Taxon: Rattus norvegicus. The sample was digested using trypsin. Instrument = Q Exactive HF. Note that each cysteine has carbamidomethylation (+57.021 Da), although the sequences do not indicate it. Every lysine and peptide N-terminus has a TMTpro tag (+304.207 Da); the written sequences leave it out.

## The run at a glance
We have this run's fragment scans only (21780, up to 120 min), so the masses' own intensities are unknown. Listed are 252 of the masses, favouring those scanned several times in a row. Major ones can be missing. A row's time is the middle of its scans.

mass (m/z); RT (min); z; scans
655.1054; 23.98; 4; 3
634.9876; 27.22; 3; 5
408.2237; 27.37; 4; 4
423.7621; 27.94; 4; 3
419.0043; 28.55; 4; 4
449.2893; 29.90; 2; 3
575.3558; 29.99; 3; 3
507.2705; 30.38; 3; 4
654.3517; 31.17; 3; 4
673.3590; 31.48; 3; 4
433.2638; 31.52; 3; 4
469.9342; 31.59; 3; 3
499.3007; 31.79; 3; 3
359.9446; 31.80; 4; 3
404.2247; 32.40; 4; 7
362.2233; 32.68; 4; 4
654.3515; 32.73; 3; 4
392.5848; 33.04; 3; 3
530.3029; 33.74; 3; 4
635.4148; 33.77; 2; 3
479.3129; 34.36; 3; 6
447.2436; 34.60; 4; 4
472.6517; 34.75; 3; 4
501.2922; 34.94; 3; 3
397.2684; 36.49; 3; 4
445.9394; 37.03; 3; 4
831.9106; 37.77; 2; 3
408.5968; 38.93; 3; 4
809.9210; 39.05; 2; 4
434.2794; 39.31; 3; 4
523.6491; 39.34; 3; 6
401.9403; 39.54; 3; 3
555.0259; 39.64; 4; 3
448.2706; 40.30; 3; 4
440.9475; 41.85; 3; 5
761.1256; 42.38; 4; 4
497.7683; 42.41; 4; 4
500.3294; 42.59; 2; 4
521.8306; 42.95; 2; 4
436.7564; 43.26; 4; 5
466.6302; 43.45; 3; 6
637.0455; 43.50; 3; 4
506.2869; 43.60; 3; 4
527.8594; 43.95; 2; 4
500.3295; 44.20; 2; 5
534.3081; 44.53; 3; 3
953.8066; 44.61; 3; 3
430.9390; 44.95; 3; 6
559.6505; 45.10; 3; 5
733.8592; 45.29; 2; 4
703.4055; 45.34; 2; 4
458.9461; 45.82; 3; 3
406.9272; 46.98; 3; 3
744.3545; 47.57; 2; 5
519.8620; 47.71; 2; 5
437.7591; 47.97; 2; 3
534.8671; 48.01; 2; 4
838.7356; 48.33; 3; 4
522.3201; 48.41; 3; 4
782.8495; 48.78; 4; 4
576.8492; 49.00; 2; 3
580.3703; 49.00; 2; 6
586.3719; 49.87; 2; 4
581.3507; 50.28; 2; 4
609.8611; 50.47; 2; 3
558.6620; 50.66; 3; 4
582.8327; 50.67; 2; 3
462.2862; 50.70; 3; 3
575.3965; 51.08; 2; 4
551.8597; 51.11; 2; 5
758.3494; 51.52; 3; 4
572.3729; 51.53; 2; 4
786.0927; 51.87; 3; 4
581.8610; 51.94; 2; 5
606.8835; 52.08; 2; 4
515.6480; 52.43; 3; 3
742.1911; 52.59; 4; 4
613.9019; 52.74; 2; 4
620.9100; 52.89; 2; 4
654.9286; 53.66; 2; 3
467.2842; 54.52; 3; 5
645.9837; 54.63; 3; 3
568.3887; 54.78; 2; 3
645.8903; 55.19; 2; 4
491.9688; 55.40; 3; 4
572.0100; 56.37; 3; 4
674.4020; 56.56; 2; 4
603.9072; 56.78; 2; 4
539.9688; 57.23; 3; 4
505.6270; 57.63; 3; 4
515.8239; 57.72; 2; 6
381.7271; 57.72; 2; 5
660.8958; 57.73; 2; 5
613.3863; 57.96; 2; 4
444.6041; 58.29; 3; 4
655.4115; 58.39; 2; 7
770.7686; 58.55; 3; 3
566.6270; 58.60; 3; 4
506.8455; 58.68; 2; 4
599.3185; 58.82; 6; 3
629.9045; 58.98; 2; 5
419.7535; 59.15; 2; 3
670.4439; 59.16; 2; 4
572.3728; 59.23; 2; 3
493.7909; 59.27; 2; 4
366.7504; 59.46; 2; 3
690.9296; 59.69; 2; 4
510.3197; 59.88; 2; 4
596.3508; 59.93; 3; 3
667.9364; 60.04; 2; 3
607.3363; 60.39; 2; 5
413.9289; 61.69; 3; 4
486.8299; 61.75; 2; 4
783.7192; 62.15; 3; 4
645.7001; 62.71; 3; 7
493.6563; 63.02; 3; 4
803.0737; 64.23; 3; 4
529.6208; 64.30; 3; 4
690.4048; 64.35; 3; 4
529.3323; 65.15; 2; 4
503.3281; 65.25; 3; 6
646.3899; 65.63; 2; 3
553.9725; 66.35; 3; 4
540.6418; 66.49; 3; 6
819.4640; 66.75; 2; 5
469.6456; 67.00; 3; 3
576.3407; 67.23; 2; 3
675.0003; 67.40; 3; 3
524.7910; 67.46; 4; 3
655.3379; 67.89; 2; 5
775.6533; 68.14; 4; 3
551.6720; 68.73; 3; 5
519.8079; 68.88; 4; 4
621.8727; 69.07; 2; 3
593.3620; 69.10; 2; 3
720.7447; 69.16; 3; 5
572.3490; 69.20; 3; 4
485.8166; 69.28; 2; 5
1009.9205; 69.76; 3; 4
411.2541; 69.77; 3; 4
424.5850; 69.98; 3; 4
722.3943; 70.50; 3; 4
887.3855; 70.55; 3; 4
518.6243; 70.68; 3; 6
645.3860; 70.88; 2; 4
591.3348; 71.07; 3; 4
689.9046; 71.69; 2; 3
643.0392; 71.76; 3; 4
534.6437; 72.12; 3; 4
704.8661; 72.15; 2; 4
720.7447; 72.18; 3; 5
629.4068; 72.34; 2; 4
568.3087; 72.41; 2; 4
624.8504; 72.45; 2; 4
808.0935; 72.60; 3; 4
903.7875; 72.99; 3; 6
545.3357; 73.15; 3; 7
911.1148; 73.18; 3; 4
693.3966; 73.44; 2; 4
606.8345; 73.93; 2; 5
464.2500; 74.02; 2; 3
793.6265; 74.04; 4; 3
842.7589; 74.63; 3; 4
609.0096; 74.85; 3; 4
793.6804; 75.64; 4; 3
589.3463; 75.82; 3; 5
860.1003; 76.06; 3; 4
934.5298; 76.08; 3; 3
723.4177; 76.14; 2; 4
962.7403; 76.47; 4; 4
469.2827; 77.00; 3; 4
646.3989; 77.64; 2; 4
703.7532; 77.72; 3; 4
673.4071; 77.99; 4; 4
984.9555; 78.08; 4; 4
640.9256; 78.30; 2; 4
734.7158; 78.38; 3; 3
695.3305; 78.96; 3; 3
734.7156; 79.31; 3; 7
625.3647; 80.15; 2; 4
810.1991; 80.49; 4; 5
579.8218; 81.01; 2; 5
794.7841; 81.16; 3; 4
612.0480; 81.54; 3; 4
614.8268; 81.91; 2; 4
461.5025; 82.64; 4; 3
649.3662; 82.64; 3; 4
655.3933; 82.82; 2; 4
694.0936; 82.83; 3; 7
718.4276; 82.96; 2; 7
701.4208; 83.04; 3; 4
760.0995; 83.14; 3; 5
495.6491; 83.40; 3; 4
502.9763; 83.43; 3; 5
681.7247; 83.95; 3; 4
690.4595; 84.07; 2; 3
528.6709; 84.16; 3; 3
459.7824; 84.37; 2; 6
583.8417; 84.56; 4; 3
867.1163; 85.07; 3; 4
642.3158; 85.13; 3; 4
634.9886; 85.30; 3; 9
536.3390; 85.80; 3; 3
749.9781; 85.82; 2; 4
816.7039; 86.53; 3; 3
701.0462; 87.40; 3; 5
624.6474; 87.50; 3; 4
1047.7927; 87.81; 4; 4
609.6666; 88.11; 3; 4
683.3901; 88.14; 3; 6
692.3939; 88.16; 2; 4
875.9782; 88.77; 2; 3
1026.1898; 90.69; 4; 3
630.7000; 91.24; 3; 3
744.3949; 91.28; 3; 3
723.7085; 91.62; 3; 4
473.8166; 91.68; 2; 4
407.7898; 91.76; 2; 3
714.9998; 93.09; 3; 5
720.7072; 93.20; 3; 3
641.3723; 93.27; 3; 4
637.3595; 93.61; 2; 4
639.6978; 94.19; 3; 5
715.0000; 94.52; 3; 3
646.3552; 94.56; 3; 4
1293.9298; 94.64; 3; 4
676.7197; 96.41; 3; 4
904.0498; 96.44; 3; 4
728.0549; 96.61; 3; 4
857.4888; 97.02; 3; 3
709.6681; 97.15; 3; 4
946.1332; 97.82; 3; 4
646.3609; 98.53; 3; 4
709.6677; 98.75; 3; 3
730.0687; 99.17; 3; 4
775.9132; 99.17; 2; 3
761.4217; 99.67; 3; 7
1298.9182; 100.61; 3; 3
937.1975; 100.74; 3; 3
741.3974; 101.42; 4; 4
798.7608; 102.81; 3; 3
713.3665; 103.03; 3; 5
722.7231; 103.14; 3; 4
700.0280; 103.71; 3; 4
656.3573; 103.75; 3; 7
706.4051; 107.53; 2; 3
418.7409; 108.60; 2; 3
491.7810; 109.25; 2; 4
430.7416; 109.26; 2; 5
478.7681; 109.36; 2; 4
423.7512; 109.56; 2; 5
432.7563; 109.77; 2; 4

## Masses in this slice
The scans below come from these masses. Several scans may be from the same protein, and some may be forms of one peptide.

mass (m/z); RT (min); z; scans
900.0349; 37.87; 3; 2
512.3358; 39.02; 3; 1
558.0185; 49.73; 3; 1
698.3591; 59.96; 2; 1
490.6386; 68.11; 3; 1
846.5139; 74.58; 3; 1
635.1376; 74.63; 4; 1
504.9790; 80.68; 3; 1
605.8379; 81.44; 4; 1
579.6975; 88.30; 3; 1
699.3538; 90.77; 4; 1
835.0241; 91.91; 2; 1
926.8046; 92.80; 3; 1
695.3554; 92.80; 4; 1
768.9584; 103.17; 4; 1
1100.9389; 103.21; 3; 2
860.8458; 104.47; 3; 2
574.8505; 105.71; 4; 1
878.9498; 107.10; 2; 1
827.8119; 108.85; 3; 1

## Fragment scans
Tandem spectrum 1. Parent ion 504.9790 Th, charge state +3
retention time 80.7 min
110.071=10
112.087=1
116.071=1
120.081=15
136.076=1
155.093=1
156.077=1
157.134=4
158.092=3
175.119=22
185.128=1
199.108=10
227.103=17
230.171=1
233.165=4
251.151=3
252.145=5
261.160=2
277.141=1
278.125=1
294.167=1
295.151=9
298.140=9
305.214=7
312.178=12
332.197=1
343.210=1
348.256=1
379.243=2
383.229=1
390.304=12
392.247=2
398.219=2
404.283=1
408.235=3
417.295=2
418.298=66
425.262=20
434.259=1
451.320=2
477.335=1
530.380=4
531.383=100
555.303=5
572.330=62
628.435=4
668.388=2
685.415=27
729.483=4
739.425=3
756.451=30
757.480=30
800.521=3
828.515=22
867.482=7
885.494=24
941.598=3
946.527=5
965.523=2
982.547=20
Ion assignments: [(175.119, "y1"), (312.178, "y2"), (425.262, "y3"), (572.330, "y4"), (685.415, "y5"), (343.210, "y5++"), (756.451, "y6"), (885.494, "y7"), (982.547, "y8"), (418.298, "b1"), (531.383, "b2"), (628.435, "b3"), (757.480, "b4"), (828.515, "b5"), (941.598, "b6"), (158.092, "y1-NH3"), (294.167, "y2-H2O"), (295.151, "y2-NH3"), (408.235, "y3-NH3"), (555.303, "y4-NH3"), (668.388, "y5-NH3"), (739.425, "y6-NH3"), (867.482, "y7-H2O"), (965.523, "y8-NH3"), (390.304, "a1"), (729.483, "a4"), (800.521, "a5"), (157.134, "internal AI-CO"), (185.128, "internal AI"), (199.108, "internal PE-CO"), (227.103, "internal PE"), (233.165, "internal IF-CO"), (251.151, "internal LH"), (261.160, "internal IF"), (298.140, "internal PEA"), (332.197, "internal AIF"), (398.219, "internal FLH"), (110.071, "imm H"), (112.087, "imm R-NH3"), (120.081, "imm F"), (305.214, "tag ion")]
Best hit: LLPEAIFLHR [99%]
Source protein: Dol-P-Man:Man(5)GlcNAc(2)-PP-Dol alpha-1,3-mannosyltransferase (Alg3, F1M8K7)

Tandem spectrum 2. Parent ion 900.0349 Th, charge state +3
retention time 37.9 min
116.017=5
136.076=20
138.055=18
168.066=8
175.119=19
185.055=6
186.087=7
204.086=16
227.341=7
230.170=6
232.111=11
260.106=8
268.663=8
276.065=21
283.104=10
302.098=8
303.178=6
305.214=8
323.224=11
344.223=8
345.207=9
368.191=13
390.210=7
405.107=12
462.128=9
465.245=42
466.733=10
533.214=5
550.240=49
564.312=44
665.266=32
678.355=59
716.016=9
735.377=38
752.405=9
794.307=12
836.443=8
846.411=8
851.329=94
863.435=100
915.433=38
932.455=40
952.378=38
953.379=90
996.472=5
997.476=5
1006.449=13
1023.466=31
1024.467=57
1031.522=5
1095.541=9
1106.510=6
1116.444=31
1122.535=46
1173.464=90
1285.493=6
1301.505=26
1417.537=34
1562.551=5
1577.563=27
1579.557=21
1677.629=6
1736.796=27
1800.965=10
Ion assignments: [(175.119, "y1"), (303.178, "y2"), (390.210, "y3"), (550.240, "y4"), (665.266, "y5"), (794.307, "y6"), (851.329, "y7"), (952.378, "y8"), (1301.505, "y11"), (465.245, "b1"), (564.312, "b2"), (678.355, "b3"), (735.377, "b4"), (863.435, "b5"), (1023.466, "b6"), (1122.535, "b7"), (533.214, "y4-NH3"), (846.411, "b5-NH3"), (1006.449, "b6-NH3"), (186.087, "internal GQ"), (232.111, "internal CV-CO"), (260.106, "internal CV"), (276.065, "internal CD"), (302.098, "internal DEG"), (405.107, "internal CDE"), (462.128, "internal CDEG"), (136.076, "imm Y"), (305.214, "tag ion")]
Best hit: CVNGQCVCDEGYTGEDCSQR [99%]
Source protein: Tenascin (Tnc, A0A8I6ARC1)

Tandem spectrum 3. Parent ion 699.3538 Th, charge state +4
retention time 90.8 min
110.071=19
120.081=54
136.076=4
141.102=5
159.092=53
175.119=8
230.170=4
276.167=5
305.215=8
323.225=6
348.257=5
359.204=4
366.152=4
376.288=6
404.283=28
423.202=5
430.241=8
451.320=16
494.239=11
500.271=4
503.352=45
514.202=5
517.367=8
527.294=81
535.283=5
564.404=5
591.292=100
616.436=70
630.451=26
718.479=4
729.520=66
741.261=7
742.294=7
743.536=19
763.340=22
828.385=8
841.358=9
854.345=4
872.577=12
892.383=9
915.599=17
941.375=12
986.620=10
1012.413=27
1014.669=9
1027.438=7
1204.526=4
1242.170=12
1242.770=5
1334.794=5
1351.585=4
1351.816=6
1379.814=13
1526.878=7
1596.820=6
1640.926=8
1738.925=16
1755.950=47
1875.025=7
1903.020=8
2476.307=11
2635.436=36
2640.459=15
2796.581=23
Ion assignments: [(175.119, "y1"), (276.167, "y2"), (423.202, "y3"), (494.239, "y4"), (591.292, "y5"), (763.340, "y7"), (892.383, "y8"), (404.283, "b1"), (503.352, "b2"), (616.436, "b3"), (729.520, "b4"), (915.599, "b5"), (1014.669, "b6"), (1379.814, "b9"), (1526.878, "b10"), (1640.926, "b11"), (1755.950, "b12"), (1903.020, "b13"), (359.204, "y3-CH4SO"), (430.241, "y4-CH4SO"), (527.294, "y5-CH4SO"), (828.385, "y8-CH4SO"), (1204.526, "y11-CH4SO"), (1351.585, "y12-CH4SO"), (1738.925, "b12-NH3"), (376.288, "a1"), (1351.816, "a9"), (1875.025, "a13"), (366.152, "internal NNH"), (514.202, "internal HFND"), (110.071, "imm H"), (120.081, "imm F"), (159.092, "imm W"), (305.215, "tag ion")]
Best hit: VVLLWVNNHFNDFEGDPAM(ox)TR [99%]
Source protein: Rap guanine nucleotide exchange factor 2 (Rapgef2, F1M386)

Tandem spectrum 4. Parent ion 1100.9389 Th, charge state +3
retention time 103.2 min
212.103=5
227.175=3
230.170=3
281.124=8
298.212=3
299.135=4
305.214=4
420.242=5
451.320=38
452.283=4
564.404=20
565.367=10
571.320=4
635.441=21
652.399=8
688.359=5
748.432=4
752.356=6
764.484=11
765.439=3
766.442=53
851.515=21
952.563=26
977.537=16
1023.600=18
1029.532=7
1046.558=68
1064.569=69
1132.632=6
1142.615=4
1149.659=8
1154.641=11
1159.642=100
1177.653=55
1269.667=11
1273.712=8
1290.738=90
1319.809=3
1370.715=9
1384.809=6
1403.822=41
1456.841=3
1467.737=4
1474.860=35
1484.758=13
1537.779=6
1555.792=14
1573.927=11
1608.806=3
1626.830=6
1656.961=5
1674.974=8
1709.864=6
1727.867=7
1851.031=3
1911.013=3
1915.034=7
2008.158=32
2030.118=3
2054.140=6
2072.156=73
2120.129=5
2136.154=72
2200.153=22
Ion assignments: [(451.320, "y1"), (564.404, "y2"), (635.441, "y3"), (764.484, "y4"), (851.515, "y5"), (952.563, "y6"), (1023.600, "y7"), (1154.641, "y8"), (1269.667, "y9"), (1370.715, "y10"), (1484.758, "y11"), (1555.792, "y12"), (1626.830, "y13"), (1727.867, "y14"), (452.283, "b1"), (565.367, "b2"), (652.399, "b3"), (766.442, "b4"), (977.537, "b6"), (1064.569, "b7"), (1177.653, "b8"), (1290.738, "b9"), (1403.822, "b10"), (1474.860, "b11"), (1573.927, "b12"), (1674.974, "b13"), (1467.737, "y11-NH3"), (1537.779, "y12-H2O"), (1709.864, "y14-H2O"), (748.432, "b4-H2O"), (1046.558, "b7-H2O"), (1159.642, "b8-H2O"), (1273.712, "b9-NH3"), (1456.841, "b11-H2O"), (1656.961, "b13-H2O"), (1149.659, "a8"), (212.103, "internal NP"), (227.175, "internal II"), (281.124, "internal SNP-H2O"), (298.212, "internal ILA"), (299.135, "internal SNP"), (305.214, "tag ion")]
Best hit: FISNPNSIILAVTAANTDMATSEALK [99%]
Source protein: Dynamin-1-like protein (Dnm1l, O35303)

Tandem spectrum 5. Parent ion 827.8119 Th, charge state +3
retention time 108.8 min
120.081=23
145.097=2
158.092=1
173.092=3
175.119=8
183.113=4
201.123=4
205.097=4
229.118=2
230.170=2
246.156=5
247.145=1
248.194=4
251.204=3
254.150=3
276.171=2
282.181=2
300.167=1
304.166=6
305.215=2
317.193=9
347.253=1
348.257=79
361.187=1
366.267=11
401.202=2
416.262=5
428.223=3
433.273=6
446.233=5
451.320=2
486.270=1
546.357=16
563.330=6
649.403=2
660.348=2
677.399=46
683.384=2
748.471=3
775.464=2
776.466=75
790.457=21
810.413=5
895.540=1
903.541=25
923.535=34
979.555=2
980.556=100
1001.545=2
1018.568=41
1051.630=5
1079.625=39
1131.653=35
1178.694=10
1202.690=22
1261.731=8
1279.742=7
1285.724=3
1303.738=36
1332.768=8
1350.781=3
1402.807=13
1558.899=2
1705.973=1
Ion assignments: [(175.119, "y1"), (246.156, "y2"), (317.193, "y3"), (416.262, "y4"), (563.330, "y5"), (790.457, "y7"), (903.541, "y8"), (1018.568, "y9"), (1131.653, "y10"), (1202.690, "y11"), (1303.738, "y12"), (1402.807, "y13"), (1558.899, "y15"), (1705.973, "y16"), (433.273, "b1"), (546.357, "b2"), (677.399, "b3"), (776.466, "b4"), (923.535, "b5"), (980.556, "b6"), (1079.625, "b7"), (1178.694, "b8"), (1279.742, "b9"), (1350.781, "b10"), (158.092, "y1-NH3"), (300.167, "y3-NH3"), (660.348, "y6-NH3"), (1001.545, "y9-NH3"), (1285.724, "y12-H2O"), (1261.731, "b9-H2O"), (1332.768, "b10-H2O"), (649.403, "a3"), (748.471, "a4"), (895.540, "a5"), (1051.630, "a7"), (145.097, "internal TA-CO"), (173.092, "internal TA"), (183.113, "internal VT-H2O"), (201.123, "internal VT"), (205.097, "internal FG"), (229.118, "internal ID"), (247.145, "internal VF"), (304.166, "internal VFG"), (361.187, "internal NFV"), (401.202, "internal TAID"), (120.081, "imm F"), (305.215, "tag ion")]
Best hit: QLMVFGVVTAIDLLNFVAAR [99%]
Source protein: Cystathionine beta-synthase (Cbs, P32232)

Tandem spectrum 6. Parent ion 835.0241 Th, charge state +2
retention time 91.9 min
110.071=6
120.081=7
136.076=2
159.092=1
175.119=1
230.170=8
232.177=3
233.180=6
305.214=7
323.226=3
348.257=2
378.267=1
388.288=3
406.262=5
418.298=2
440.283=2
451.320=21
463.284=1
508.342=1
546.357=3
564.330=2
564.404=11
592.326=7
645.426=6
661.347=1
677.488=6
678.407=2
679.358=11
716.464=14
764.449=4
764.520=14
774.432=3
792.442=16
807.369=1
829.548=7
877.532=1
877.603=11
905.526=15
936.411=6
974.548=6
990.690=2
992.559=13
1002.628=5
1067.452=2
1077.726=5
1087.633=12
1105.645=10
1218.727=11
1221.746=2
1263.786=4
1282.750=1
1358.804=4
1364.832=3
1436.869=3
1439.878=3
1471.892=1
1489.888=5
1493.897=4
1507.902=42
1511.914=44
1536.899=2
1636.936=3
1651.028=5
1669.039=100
Ion assignments: [(451.320, "y1"), (564.404, "y2"), (677.488, "y3"), (764.520, "y4"), (877.603, "y5"), (990.690, "y6"), (1077.726, "y7"), (1263.786, "y9"), (406.262, "b1"), (463.284, "b2"), (592.326, "b3"), (679.358, "b4"), (792.442, "b5"), (905.526, "b6"), (992.559, "b7"), (1105.645, "b8"), (1218.727, "b9"), (661.347, "b4-H2O"), (774.432, "b5-H2O"), (974.548, "b7-H2O"), (1087.633, "b8-H2O"), (378.267, "a1"), (564.330, "a3"), (764.449, "a5"), (877.532, "a6"), (1669.039, "parent"), (305.214, "tag ion")]
Best hit: TGESILSLLK [99%]
Source protein: Dol-P-Man:Man(5)GlcNAc(2)-PP-Dol alpha-1,3-mannosyltransferase (Alg3, F1M8K7)

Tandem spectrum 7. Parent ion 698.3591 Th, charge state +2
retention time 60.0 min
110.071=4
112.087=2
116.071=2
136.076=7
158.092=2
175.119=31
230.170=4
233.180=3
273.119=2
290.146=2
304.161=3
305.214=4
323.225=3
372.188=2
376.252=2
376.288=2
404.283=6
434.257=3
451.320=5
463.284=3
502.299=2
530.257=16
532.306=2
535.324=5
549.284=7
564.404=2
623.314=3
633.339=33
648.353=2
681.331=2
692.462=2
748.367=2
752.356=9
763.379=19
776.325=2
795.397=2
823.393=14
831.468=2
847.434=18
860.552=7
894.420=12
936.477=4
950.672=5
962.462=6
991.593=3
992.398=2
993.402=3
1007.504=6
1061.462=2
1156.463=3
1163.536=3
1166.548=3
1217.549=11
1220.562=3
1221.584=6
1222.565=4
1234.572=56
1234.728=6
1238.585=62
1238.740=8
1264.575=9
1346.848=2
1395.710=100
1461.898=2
Ion assignments: [(175.119, "y1"), (290.146, "y2"), (502.299, "y4"), (633.339, "y5"), (748.367, "y6"), (847.434, "y7"), (962.462, "y8"), (434.257, "b1"), (549.284, "b2"), (648.353, "b3"), (763.379, "b4"), (894.420, "b5"), (1007.504, "b6"), (158.092, "y1-NH3"), (273.119, "y2-NH3"), (372.188, "y3-NH3"), (1395.710, "parent"), (112.087, "imm R-NH3"), (305.214, "tag ion")]
Best hit: EDVDMLVDR [99%]
Source protein: Protein tyrosine phosphatase domain-containing protein 1 (Ptpdc1, A6J6Y8)
Another precursor seems to contribute: VMPAQLK/2 at m/z 697.94, with y1 451.320, b2 535.324, y2 564.404, y3 692.462, b5 831.468, y5 860.552, y6 991.593

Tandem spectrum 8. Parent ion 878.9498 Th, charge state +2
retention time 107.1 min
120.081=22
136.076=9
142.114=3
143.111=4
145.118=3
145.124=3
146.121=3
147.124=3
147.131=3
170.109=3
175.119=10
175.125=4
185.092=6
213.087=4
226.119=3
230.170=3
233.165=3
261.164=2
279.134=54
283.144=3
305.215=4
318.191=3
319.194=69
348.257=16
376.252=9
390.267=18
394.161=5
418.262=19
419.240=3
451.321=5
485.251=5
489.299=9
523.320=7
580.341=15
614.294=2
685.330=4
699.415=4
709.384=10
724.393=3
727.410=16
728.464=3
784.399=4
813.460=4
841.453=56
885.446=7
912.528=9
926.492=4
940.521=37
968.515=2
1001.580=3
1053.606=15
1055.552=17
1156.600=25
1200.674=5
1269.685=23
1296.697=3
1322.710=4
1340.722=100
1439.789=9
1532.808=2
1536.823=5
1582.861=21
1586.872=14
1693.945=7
Ion assignments: [(279.134, "y2"), (394.161, "y3"), (376.252, "b1"), (523.320, "b2"), (580.341, "b3"), (727.410, "b4"), (841.453, "b5"), (940.521, "b6"), (1053.606, "b7"), (1200.674, "b8"), (348.257, "a1"), (699.415, "a4"), (813.460, "a5"), (912.528, "a6"), (120.081, "imm F"), (136.076, "imm Y"), (305.215, "tag ion")]
Best hit: AFGFNVLFYDPY [99%]
Source protein: C-terminal-binding protein 1 (Ctbp1, Q9Z2F5)

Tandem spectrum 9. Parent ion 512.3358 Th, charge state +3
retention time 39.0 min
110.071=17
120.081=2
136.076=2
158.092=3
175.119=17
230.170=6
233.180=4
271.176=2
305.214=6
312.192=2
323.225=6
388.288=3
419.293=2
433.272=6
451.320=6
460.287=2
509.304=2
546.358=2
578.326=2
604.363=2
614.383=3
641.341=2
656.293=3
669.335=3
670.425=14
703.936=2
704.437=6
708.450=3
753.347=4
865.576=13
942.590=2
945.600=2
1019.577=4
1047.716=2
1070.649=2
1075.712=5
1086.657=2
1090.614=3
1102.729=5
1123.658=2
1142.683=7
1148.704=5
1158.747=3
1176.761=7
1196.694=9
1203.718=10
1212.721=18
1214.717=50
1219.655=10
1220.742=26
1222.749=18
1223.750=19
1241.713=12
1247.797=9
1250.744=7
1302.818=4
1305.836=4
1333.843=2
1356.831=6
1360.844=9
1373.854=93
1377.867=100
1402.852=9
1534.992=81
Ion assignments: [(175.119, "y1"), (460.287, "y4"), (670.425, "y6"), (1102.729, "y7"), (433.272, "b1"), (865.576, "b2"), (1075.712, "b4"), (1176.761, "b5"), (1247.797, "b6"), (158.092, "y1-NH3"), (271.176, "y2-NH3"), (945.600, "b3-NH3"), (1158.747, "b5-H2O"), (1047.716, "a4"), (1534.992, "parent"), (305.214, "tag ion")]
Best hit: QKPITALR [90%]
Source protein: Sterol regulatory element-binding protein cleavage-activating protein (Scap, A2RRU4)

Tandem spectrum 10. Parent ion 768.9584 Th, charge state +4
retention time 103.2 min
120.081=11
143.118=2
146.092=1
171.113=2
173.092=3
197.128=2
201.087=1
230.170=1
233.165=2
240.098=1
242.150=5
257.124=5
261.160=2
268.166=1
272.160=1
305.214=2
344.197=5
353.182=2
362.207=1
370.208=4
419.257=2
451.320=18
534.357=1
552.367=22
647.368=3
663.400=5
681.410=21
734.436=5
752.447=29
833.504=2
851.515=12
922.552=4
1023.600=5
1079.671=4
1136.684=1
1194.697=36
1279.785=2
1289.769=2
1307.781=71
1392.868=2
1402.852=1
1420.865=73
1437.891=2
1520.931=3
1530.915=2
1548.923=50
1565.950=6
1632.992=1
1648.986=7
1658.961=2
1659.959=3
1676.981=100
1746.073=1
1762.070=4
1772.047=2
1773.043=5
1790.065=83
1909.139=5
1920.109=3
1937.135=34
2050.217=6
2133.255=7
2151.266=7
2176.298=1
Ion assignments: [(451.320, "y1"), (552.367, "y2"), (681.410, "y3"), (752.447, "y4"), (851.515, "y5"), (922.552, "y6"), (1023.600, "y7"), (1136.684, "y8"), (419.257, "b1"), (647.368, "b3"), (1079.671, "b4"), (1194.697, "b5"), (1307.781, "b6"), (1420.865, "b7"), (1548.923, "b8"), (1676.981, "b9"), (1790.065, "b10"), (1937.135, "b11"), (2050.217, "b12"), (2151.266, "b13"), (534.357, "y2-H2O"), (663.400, "y3-H2O"), (734.436, "y4-H2O"), (833.504, "y5-H2O"), (1289.769, "b6-H2O"), (1402.852, "b7-H2O"), (1530.915, "b8-H2O"), (1658.961, "b9-H2O"), (1659.959, "b9-NH3"), (1772.047, "b10-H2O"), (1773.043, "b10-NH3"), (1920.109, "b11-NH3"), (2133.255, "b13-H2O"), (1279.785, "a6"), (1392.868, "a7"), (1520.931, "a8"), (1648.986, "a9"), (1762.070, "a10"), (1909.139, "a11"), (143.118, "internal AV-CO"), (171.113, "internal AV"), (173.092, "internal TA"), (201.087, "internal AE"), (233.165, "internal LF-CO"), (242.150, "internal LQ"), (257.124, "internal QQ"), (261.160, "internal LF"), (272.160, "internal TAV"), (344.197, "internal FIT-H2O"), (362.207, "internal FIT"), (370.208, "internal LQQ"), (120.081, "imm F"), (305.214, "tag ion")]
Best hit: NLDKDILQQLFITAVAETK [99%]
Source protein: Zinc-regulated GTPase metalloprotein activator 1 (Zng1, Q99MB4)

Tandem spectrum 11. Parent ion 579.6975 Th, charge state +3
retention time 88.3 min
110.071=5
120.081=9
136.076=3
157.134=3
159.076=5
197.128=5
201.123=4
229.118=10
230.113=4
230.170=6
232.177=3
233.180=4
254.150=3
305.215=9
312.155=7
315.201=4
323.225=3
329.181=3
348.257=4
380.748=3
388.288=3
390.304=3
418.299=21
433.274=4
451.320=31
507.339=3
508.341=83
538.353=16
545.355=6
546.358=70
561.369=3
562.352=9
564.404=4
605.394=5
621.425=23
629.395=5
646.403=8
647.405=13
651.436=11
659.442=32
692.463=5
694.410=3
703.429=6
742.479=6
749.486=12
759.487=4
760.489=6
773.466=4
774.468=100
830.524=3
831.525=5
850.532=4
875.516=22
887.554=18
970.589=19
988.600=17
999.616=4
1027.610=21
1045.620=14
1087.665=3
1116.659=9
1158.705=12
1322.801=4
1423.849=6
Ion assignments: [(451.320, "y1"), (508.341, "y2"), (621.425, "y3"), (692.463, "y4"), (749.486, "y5"), (850.532, "y6"), (418.299, "b1"), (546.358, "b2"), (659.442, "b3"), (774.468, "b4"), (887.554, "b5"), (988.600, "b6"), (1045.620, "b7"), (1116.659, "b8"), (970.589, "b6-H2O"), (1027.610, "b7-H2O"), (390.304, "a1"), (159.076, "internal TG"), (201.123, "internal ID-CO"), (229.118, "internal ID"), (230.113, "internal TGA"), (305.215, "tag ion")]
Best hit: LQIDLTGALGK [99%]
Source protein: Tetratricopeptide repeat protein 27 (Ttc27, D3ZTG2)

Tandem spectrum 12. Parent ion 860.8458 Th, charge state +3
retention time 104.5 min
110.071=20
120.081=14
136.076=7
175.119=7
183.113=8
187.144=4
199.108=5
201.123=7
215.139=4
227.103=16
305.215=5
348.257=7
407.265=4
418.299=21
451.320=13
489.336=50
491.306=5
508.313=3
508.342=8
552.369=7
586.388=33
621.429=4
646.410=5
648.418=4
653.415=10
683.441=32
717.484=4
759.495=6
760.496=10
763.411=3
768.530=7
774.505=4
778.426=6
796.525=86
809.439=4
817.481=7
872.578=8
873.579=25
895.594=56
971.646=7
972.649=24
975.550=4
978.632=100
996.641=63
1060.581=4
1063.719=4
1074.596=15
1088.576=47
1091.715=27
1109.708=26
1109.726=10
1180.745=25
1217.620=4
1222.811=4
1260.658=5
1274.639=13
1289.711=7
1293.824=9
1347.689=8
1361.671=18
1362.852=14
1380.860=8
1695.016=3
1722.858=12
Ion assignments: [(451.320, "y1"), (552.369, "y2"), (653.415, "y3"), (418.299, "b1"), (646.410, "b3"), (759.495, "b4"), (872.578, "b5"), (971.646, "b6"), (110.071, "imm H"), (136.076, "imm Y"), (305.215, "tag ion")]
Best hit: ILDLLVHAISINSAYTTK [99%]
Source protein: Plasma membrane calcium-transporting ATPase 3 (Atp2b3, Q64568)

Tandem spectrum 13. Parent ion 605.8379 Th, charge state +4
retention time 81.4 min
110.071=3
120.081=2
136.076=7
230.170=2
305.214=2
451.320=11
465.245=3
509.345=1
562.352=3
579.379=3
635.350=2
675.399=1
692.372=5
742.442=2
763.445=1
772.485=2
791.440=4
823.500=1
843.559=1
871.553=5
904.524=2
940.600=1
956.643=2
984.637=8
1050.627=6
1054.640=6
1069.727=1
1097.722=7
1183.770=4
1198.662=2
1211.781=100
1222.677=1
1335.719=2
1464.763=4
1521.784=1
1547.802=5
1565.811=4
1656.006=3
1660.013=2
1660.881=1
Ion assignments: [(451.320, "y1"), (579.379, "y2"), (742.442, "y3"), (1222.677, "y7"), (465.245, "b1"), (635.350, "b3"), (692.372, "b4"), (791.440, "b5"), (904.524, "b6"), (1198.662, "b8"), (1335.719, "b9"), (1464.763, "b10"), (1565.811, "b11"), (562.352, "y2-NH3"), (1547.802, "b11-H2O"), (1660.881, "b12-H2O"), (763.445, "a5"), (110.071, "imm H"), (120.081, "imm F"), (136.076, "imm Y"), (305.214, "tag ion")]
Best hit: CIGGVIFFHETLYQK [99%]
Source protein: Fructose-bisphosphate aldolase C (Aldoc, P09117)

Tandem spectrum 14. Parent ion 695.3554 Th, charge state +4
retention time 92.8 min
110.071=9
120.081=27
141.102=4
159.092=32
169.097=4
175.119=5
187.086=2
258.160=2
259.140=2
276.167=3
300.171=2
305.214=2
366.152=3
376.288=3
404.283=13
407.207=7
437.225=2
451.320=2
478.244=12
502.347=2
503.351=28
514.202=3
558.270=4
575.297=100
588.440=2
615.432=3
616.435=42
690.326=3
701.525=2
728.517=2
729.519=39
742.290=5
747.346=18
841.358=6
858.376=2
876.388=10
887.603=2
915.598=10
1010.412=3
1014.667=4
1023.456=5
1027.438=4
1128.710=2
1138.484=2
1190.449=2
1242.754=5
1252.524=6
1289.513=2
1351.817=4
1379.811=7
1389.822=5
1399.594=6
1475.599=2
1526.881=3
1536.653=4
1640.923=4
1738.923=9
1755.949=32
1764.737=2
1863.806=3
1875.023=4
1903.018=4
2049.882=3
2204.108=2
Relative to scan 3, this peptide measures about 15.99 Da lighter. The peaks in common include that scan's b6, b9, b10, b11, b12, b13, y1 and y2. Shifted by that mass: that scan's y3 to 407.207, y4 to 478.244, y5 to 575.297, y7 to 747.346, y8 to 876.388.
Ion assignments: [(175.119, "y1"), (276.167, "y2"), (407.207, "y3"), (478.244, "y4"), (575.297, "y5"), (690.326, "y6"), (747.346, "y7"), (876.388, "y8"), (1023.456, "y9"), (1138.484, "y10"), (1252.524, "y11"), (1399.594, "y12"), (1536.653, "y13"), (1764.737, "y15"), (1863.806, "y16"), (2049.882, "y17"), (404.283, "b1"), (503.351, "b2"), (616.435, "b3"), (729.519, "b4"), (915.598, "b5"), (1014.667, "b6"), (1128.710, "b7"), (1242.754, "b8"), (1379.811, "b9"), (1526.881, "b10"), (1640.923, "b11"), (1755.949, "b12"), (1903.018, "b13"), (2204.108, "b16"), (259.140, "y2-NH3"), (558.270, "y5-NH3"), (858.376, "y8-H2O"), (1738.923, "b12-NH3"), (376.288, "a1"), (588.440, "a3"), (701.525, "a4"), (887.603, "a5"), (1351.817, "a9"), (1875.023, "a13"), (141.102, "internal PA-CO"), (169.097, "internal PA"), (300.171, "internal LW"), (366.152, "internal NNH"), (514.202, "internal HFND"), (110.071, "imm H"), (120.081, "imm F"), (159.092, "imm W"), (305.214, "tag ion")]
Best hit: VVLLWVNNHFNDFEGDPAMTR [99%]
Source protein: Rap guanine nucleotide exchange factor 2 (Rapgef2, F1M386)

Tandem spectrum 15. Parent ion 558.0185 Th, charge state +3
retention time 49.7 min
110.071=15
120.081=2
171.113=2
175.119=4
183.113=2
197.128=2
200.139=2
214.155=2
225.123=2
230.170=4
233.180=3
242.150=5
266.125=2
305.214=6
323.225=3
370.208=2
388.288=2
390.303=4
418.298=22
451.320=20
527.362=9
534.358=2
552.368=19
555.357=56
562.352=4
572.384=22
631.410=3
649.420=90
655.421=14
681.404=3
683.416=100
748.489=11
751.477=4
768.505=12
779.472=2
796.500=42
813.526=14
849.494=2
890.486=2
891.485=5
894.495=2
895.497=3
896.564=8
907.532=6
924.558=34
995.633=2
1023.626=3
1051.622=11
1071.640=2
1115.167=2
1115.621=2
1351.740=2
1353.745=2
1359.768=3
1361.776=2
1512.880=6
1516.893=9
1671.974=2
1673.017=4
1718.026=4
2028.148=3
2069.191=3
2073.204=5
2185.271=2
Ion assignments: [(451.320, "y1"), (552.368, "y2"), (649.420, "y3"), (748.489, "y4"), (418.298, "b1"), (555.357, "b2"), (683.416, "b3"), (796.500, "b4"), (924.558, "b5"), (1023.626, "b6"), (534.358, "y2-H2O"), (631.410, "y3-H2O"), (779.472, "b4-NH3"), (907.532, "b5-NH3"), (390.303, "a1"), (527.362, "a2"), (655.421, "a3"), (768.505, "a4"), (896.564, "a5"), (995.633, "a6"), (197.128, "internal VP"), (214.155, "internal QL-CO"), (242.150, "internal QL"), (266.125, "internal HQ"), (370.208, "internal QLQ"), (110.071, "imm H"), (305.214, "tag ion")]
Best hit: LHQLQVPTK [99%]
Source protein: EBNA1 binding protein 2 (Ebna1bp2, M0RDZ0)

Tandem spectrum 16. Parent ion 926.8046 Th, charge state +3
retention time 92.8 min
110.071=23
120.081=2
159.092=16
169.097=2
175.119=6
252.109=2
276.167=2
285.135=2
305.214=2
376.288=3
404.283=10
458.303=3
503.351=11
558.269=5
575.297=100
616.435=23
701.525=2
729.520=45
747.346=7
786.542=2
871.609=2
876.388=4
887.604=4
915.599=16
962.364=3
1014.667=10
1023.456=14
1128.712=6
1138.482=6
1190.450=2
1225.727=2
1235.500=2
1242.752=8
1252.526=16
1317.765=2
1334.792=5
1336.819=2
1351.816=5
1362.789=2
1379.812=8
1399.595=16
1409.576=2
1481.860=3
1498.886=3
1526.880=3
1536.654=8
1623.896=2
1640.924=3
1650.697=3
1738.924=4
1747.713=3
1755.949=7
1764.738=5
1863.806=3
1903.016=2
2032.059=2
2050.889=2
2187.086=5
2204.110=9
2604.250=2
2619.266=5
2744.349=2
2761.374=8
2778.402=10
Same neutral mass as scan 14, in a different charge state and at about the same time. The peaks in common include scan 14's y8, y9, y10, y11, y12, y13, y15 and y16.
Ion assignments: [(175.119, "y1"), (276.167, "y2"), (575.297, "y5"), (747.346, "y7"), (876.388, "y8"), (1023.456, "y9"), (1138.482, "y10"), (1252.526, "y11"), (1399.595, "y12"), (1536.654, "y13"), (1650.697, "y14"), (1764.738, "y15"), (1863.806, "y16"), (404.283, "b1"), (503.351, "b2"), (616.435, "b3"), (729.520, "b4"), (915.599, "b5"), (1014.667, "b6"), (1128.712, "b7"), (1242.752, "b8"), (1379.812, "b9"), (1526.880, "b10"), (1640.924, "b11"), (1755.949, "b12"), (1903.016, "b13"), (2032.059, "b14"), (2204.110, "b16"), (558.269, "y5-NH3"), (1235.500, "y11-NH3"), (1747.713, "y15-NH3"), (1225.727, "b8-NH3"), (1362.789, "b9-NH3"), (1623.896, "b11-NH3"), (1738.924, "b12-NH3"), (2187.086, "b16-NH3"), (376.288, "a1"), (701.525, "a4"), (887.604, "a5"), (1351.816, "a9"), (1498.886, "a10"), (2778.402, "parent"), (169.097, "internal PA"), (252.109, "internal NH"), (285.135, "internal HF"), (110.071, "imm H"), (120.081, "imm F"), (159.092, "imm W"), (305.214, "tag ion")]
Best hit: VVLLWVNNHFNDFEGDPAMTR [99%]
Source protein: Rap guanine nucleotide exchange factor 2 (Rapgef2, F1M386)

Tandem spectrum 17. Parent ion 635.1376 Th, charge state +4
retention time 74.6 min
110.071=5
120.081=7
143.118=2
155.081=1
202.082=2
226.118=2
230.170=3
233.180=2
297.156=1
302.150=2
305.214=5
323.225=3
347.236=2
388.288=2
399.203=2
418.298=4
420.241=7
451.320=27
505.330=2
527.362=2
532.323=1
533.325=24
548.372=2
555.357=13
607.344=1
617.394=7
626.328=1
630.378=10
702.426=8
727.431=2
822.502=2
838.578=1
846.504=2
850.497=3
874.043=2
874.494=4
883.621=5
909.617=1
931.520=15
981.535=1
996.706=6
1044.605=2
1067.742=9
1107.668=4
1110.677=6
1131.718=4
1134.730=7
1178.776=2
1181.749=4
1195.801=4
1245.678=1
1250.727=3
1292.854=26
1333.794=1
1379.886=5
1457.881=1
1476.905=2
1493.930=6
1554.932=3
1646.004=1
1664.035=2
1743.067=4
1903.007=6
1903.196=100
Ion assignments: [(451.320, "y1"), (883.621, "y2"), (996.706, "y3"), (1067.742, "y4"), (1195.801, "y5"), (1292.854, "y6"), (1379.886, "y7"), (1493.930, "y8"), (1664.035, "y10"), (420.241, "b1"), (533.325, "b2"), (630.378, "b3"), (727.431, "b4"), (874.494, "b5"), (931.520, "b6"), (1044.605, "b7"), (1245.678, "b9"), (1178.776, "y5-NH3"), (1476.905, "y8-NH3"), (505.330, "a2"), (846.504, "a5"), (202.082, "internal NS"), (226.118, "internal PQ"), (297.156, "internal PQA"), (302.150, "internal PFG"), (399.203, "internal PPFG"), (626.328, "internal PPFGIN"), (120.081, "imm F"), (305.214, "tag ion")]
Best hit: DLPPFGINSPQALKK [99%]
Source protein: Rap guanine nucleotide exchange factor 2 (Rapgef2, F1M386)

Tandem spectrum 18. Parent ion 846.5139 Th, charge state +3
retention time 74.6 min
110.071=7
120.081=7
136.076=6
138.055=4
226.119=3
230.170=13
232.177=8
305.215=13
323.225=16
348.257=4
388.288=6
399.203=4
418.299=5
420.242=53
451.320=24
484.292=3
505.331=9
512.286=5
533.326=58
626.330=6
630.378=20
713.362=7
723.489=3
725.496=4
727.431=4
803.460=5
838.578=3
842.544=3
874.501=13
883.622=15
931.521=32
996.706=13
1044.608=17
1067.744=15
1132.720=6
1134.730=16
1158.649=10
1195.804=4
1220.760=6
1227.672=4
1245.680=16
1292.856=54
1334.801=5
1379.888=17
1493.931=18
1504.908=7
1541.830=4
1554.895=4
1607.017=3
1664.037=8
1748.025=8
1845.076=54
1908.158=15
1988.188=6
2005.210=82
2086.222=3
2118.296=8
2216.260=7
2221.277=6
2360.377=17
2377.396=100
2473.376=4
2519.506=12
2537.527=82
Same neutral mass as scan 17, at another charge and at about the same time. The peaks in common include scan 17's y2, y3, y4, y5, y6, y7, y8 and y10.
Ion assignments: [(451.320, "y1"), (883.622, "y2"), (996.706, "y3"), (1067.744, "y4"), (1195.804, "y5"), (1292.856, "y6"), (1379.888, "y7"), (1493.931, "y8"), (1607.017, "y9"), (1664.037, "y10"), (1908.158, "y12"), (2005.210, "y13"), (2118.296, "y14"), (420.242, "b1"), (533.326, "b2"), (630.378, "b3"), (727.431, "b4"), (874.501, "b5"), (931.521, "b6"), (1044.608, "b7"), (1158.649, "b8"), (1245.680, "b9"), (1541.830, "b12"), (1988.188, "y13-NH3"), (1227.672, "b9-H2O"), (505.331, "a2"), (2537.527, "parent"), (226.119, "internal PQ"), (399.203, "internal PPFG"), (512.286, "internal PPFGI"), (626.330, "internal PPFGIN"), (842.544, "internal PQALK"), (120.081, "imm F"), (305.215, "tag ion")]
Best hit: DLPPFGINSPQALKK [99%]
Source protein: Rap guanine nucleotide exchange factor 2 (Rapgef2, F1M386)

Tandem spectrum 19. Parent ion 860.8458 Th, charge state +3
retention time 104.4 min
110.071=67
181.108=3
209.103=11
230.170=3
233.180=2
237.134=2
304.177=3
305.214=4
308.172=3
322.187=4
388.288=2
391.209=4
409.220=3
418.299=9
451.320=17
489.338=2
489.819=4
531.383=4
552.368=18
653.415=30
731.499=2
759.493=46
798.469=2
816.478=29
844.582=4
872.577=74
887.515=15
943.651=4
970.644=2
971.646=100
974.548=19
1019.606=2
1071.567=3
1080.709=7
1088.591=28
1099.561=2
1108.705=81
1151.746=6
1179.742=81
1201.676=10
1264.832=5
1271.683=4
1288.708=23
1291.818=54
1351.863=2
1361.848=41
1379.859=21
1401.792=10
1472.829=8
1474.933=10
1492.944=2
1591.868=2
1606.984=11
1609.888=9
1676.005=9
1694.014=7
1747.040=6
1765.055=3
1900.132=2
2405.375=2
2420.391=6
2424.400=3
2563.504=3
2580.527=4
The same precursor as scan 12 and at about the same time. Shared peaks include that scan's b1, b4, b5, b6, y1, y2 and y3.
Ion assignments: [(451.320, "y1"), (552.368, "y2"), (653.415, "y3"), (816.478, "y4"), (887.515, "y5"), (974.548, "y6"), (1088.591, "y7"), (1201.676, "y8"), (1288.708, "y9"), (1401.792, "y10"), (1472.829, "y11"), (1609.888, "y12"), (418.299, "b1"), (531.383, "b2"), (759.493, "b4"), (872.577, "b5"), (971.646, "b6"), (1108.705, "b7"), (1179.742, "b8"), (1379.859, "b10"), (1492.944, "b11"), (1606.984, "b12"), (1694.014, "b13"), (1765.055, "b14"), (798.469, "y4-H2O"), (1071.567, "y7-NH3"), (1271.683, "y9-NH3"), (1591.868, "y12-H2O"), (1361.848, "b10-H2O"), (1474.933, "b11-H2O"), (1676.005, "b13-H2O"), (1747.040, "b14-H2O"), (731.499, "a4"), (844.582, "a5"), (943.651, "a6"), (1080.709, "a7"), (1151.746, "a8"), (1351.863, "a10"), (2580.527, "parent"), (181.108, "internal HA-CO"), (209.103, "internal HA"), (237.134, "internal VH"), (308.172, "internal VHA"), (322.187, "internal HAI"), (409.220, "internal HAIS"), (110.071, "imm H"), (305.214, "tag ion")]
Best hit: ILDLLVHAISINSAYTTK [99%]
Source protein: Plasma membrane calcium-transporting ATPase 3 (Atp2b3, Q64568)

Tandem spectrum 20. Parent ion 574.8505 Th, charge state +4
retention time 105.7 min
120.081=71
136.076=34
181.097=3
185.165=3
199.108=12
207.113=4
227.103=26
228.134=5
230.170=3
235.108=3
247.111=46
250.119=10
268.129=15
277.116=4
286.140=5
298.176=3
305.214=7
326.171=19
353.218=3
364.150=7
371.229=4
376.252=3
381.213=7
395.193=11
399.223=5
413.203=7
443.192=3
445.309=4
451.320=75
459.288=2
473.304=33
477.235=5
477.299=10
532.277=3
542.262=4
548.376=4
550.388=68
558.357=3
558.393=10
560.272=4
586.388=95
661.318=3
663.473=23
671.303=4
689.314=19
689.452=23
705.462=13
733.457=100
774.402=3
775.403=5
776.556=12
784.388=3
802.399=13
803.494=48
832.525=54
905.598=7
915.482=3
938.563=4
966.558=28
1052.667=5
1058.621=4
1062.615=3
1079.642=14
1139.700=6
Ion assignments: [(451.320, "y1"), (550.388, "y2"), (663.473, "y3"), (776.556, "y4"), (905.598, "y5"), (1052.667, "y6"), (1139.700, "y7"), (473.304, "b2"), (586.388, "b3"), (733.457, "b4"), (832.525, "b5"), (1058.621, "b7"), (445.309, "a2"), (558.393, "a3"), (705.462, "a4"), (199.108, "internal PE-CO"), (207.113, "internal SF-CO"), (227.103, "internal PE"), (235.108, "internal SF"), (277.116, "internal FE"), (326.171, "internal VPE"), (364.150, "internal SFE"), (413.203, "internal PEVS"), (477.235, "internal SFEL"), (560.272, "internal PEVSF"), (689.314, "internal PEVSFE"), (120.081, "imm F"), (305.214, "tag ion")]
Best hit: PALFVPEVSFELLVK [99%]
Source protein: Dynamin-1-like protein (Dnm1l, O35303)

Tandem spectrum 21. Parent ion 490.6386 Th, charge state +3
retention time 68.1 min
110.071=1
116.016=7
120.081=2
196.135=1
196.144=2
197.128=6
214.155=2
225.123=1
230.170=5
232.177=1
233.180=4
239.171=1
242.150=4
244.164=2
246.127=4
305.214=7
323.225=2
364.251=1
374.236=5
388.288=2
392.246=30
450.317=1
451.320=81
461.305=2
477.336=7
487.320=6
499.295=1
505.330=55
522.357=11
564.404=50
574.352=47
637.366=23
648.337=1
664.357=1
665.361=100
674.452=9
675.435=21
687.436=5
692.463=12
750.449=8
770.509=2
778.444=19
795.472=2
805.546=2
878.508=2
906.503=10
Ion assignments: [(451.320, "y1"), (564.404, "y2"), (692.463, "y3"), (805.546, "y4"), (392.246, "b1"), (505.330, "b2"), (665.361, "b3"), (778.444, "b4"), (906.503, "b5"), (674.452, "y3-H2O"), (675.435, "y3-NH3"), (487.320, "b2-H2O"), (364.251, "a1"), (477.336, "a2"), (637.366, "a3"), (750.449, "a4"), (878.508, "a5"), (214.155, "internal IQ-CO"), (242.150, "internal IQ"), (305.214, "tag ion")]
Best hit: SLCIQIK [99%]
Source protein: a variant or close relative of Unconventional myosin-XVIIIa (Myo18a, D3ZFD0)

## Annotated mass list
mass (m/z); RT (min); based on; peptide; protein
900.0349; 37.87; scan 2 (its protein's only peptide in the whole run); CVNGQCVCDEGYTGEDCSQR; Tnc (rests on one peptide)
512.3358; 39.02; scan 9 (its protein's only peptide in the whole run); QKPITALR; Scap (rests on one peptide)
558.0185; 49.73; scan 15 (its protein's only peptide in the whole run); LHQLQVPTK; Ebna1bp2 (rests on one peptide)
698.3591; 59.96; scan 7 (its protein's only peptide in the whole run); EDVDMLVDR; Ptpdc1 (rests on one peptide)
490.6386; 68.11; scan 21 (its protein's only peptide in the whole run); SLCIQIK; a variant or close relative of Myo18a (rests on one peptide)
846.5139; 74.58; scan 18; DLPPFGINSPQALKK; Rapgef2
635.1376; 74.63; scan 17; DLPPFGINSPQALKK; Rapgef2
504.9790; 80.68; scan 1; LLPEAIFLHR; Alg3
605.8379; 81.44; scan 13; CIGGVIFFHETLYQK; Aldoc
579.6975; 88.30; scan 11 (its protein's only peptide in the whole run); LQIDLTGALGK; Ttc27 (rests on one peptide)
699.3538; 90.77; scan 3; VVLLWVNNHFNDFEGDPAM(ox)TR; Rapgef2
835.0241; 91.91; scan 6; TGESILSLLK; Alg3
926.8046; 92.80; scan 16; VVLLWVNNHFNDFEGDPAMTR; Rapgef2
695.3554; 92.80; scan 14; VVLLWVNNHFNDFEGDPAMTR; Rapgef2
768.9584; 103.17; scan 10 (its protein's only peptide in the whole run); NLDKDILQQLFITAVAETK; Zng1 (rests on one peptide)
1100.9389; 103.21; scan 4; FISNPNSIILAVTAANTDMATSEALK; Dnm1l
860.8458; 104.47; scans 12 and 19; ILDLLVHAISINSAYTTK; Atp2b3
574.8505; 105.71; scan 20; PALFVPEVSFELLVK; Dnm1l
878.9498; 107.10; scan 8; AFGFNVLFYDPY; Ctbp1
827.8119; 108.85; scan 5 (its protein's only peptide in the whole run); QLMVFGVVTAIDLLNFVAAR; Cbs (rests on one peptide)

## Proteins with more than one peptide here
- Scans 1 and 6: 2 peptides of Dol-P-Man:Man(5)GlcNAc(2)-PP-Dol alpha-1,3-mannosyltransferase (Alg3, F1M8K7). These scans cover residues 278-287 and 312-321 of its 459 residues.
- Scans 3, 14, 16, 17 and 18: 2 peptides of Rap guanine nucleotide exchange factor 2 (Rapgef2, F1M386). These scans cover residues 332-352 and 1071-1085 of its 1496 residues.
- Scans 4 and 20: 2 peptides of Dynamin-1-like protein (Dnm1l, O35303). These scans cover residues 186-211 and 417-431 of its 755 residues.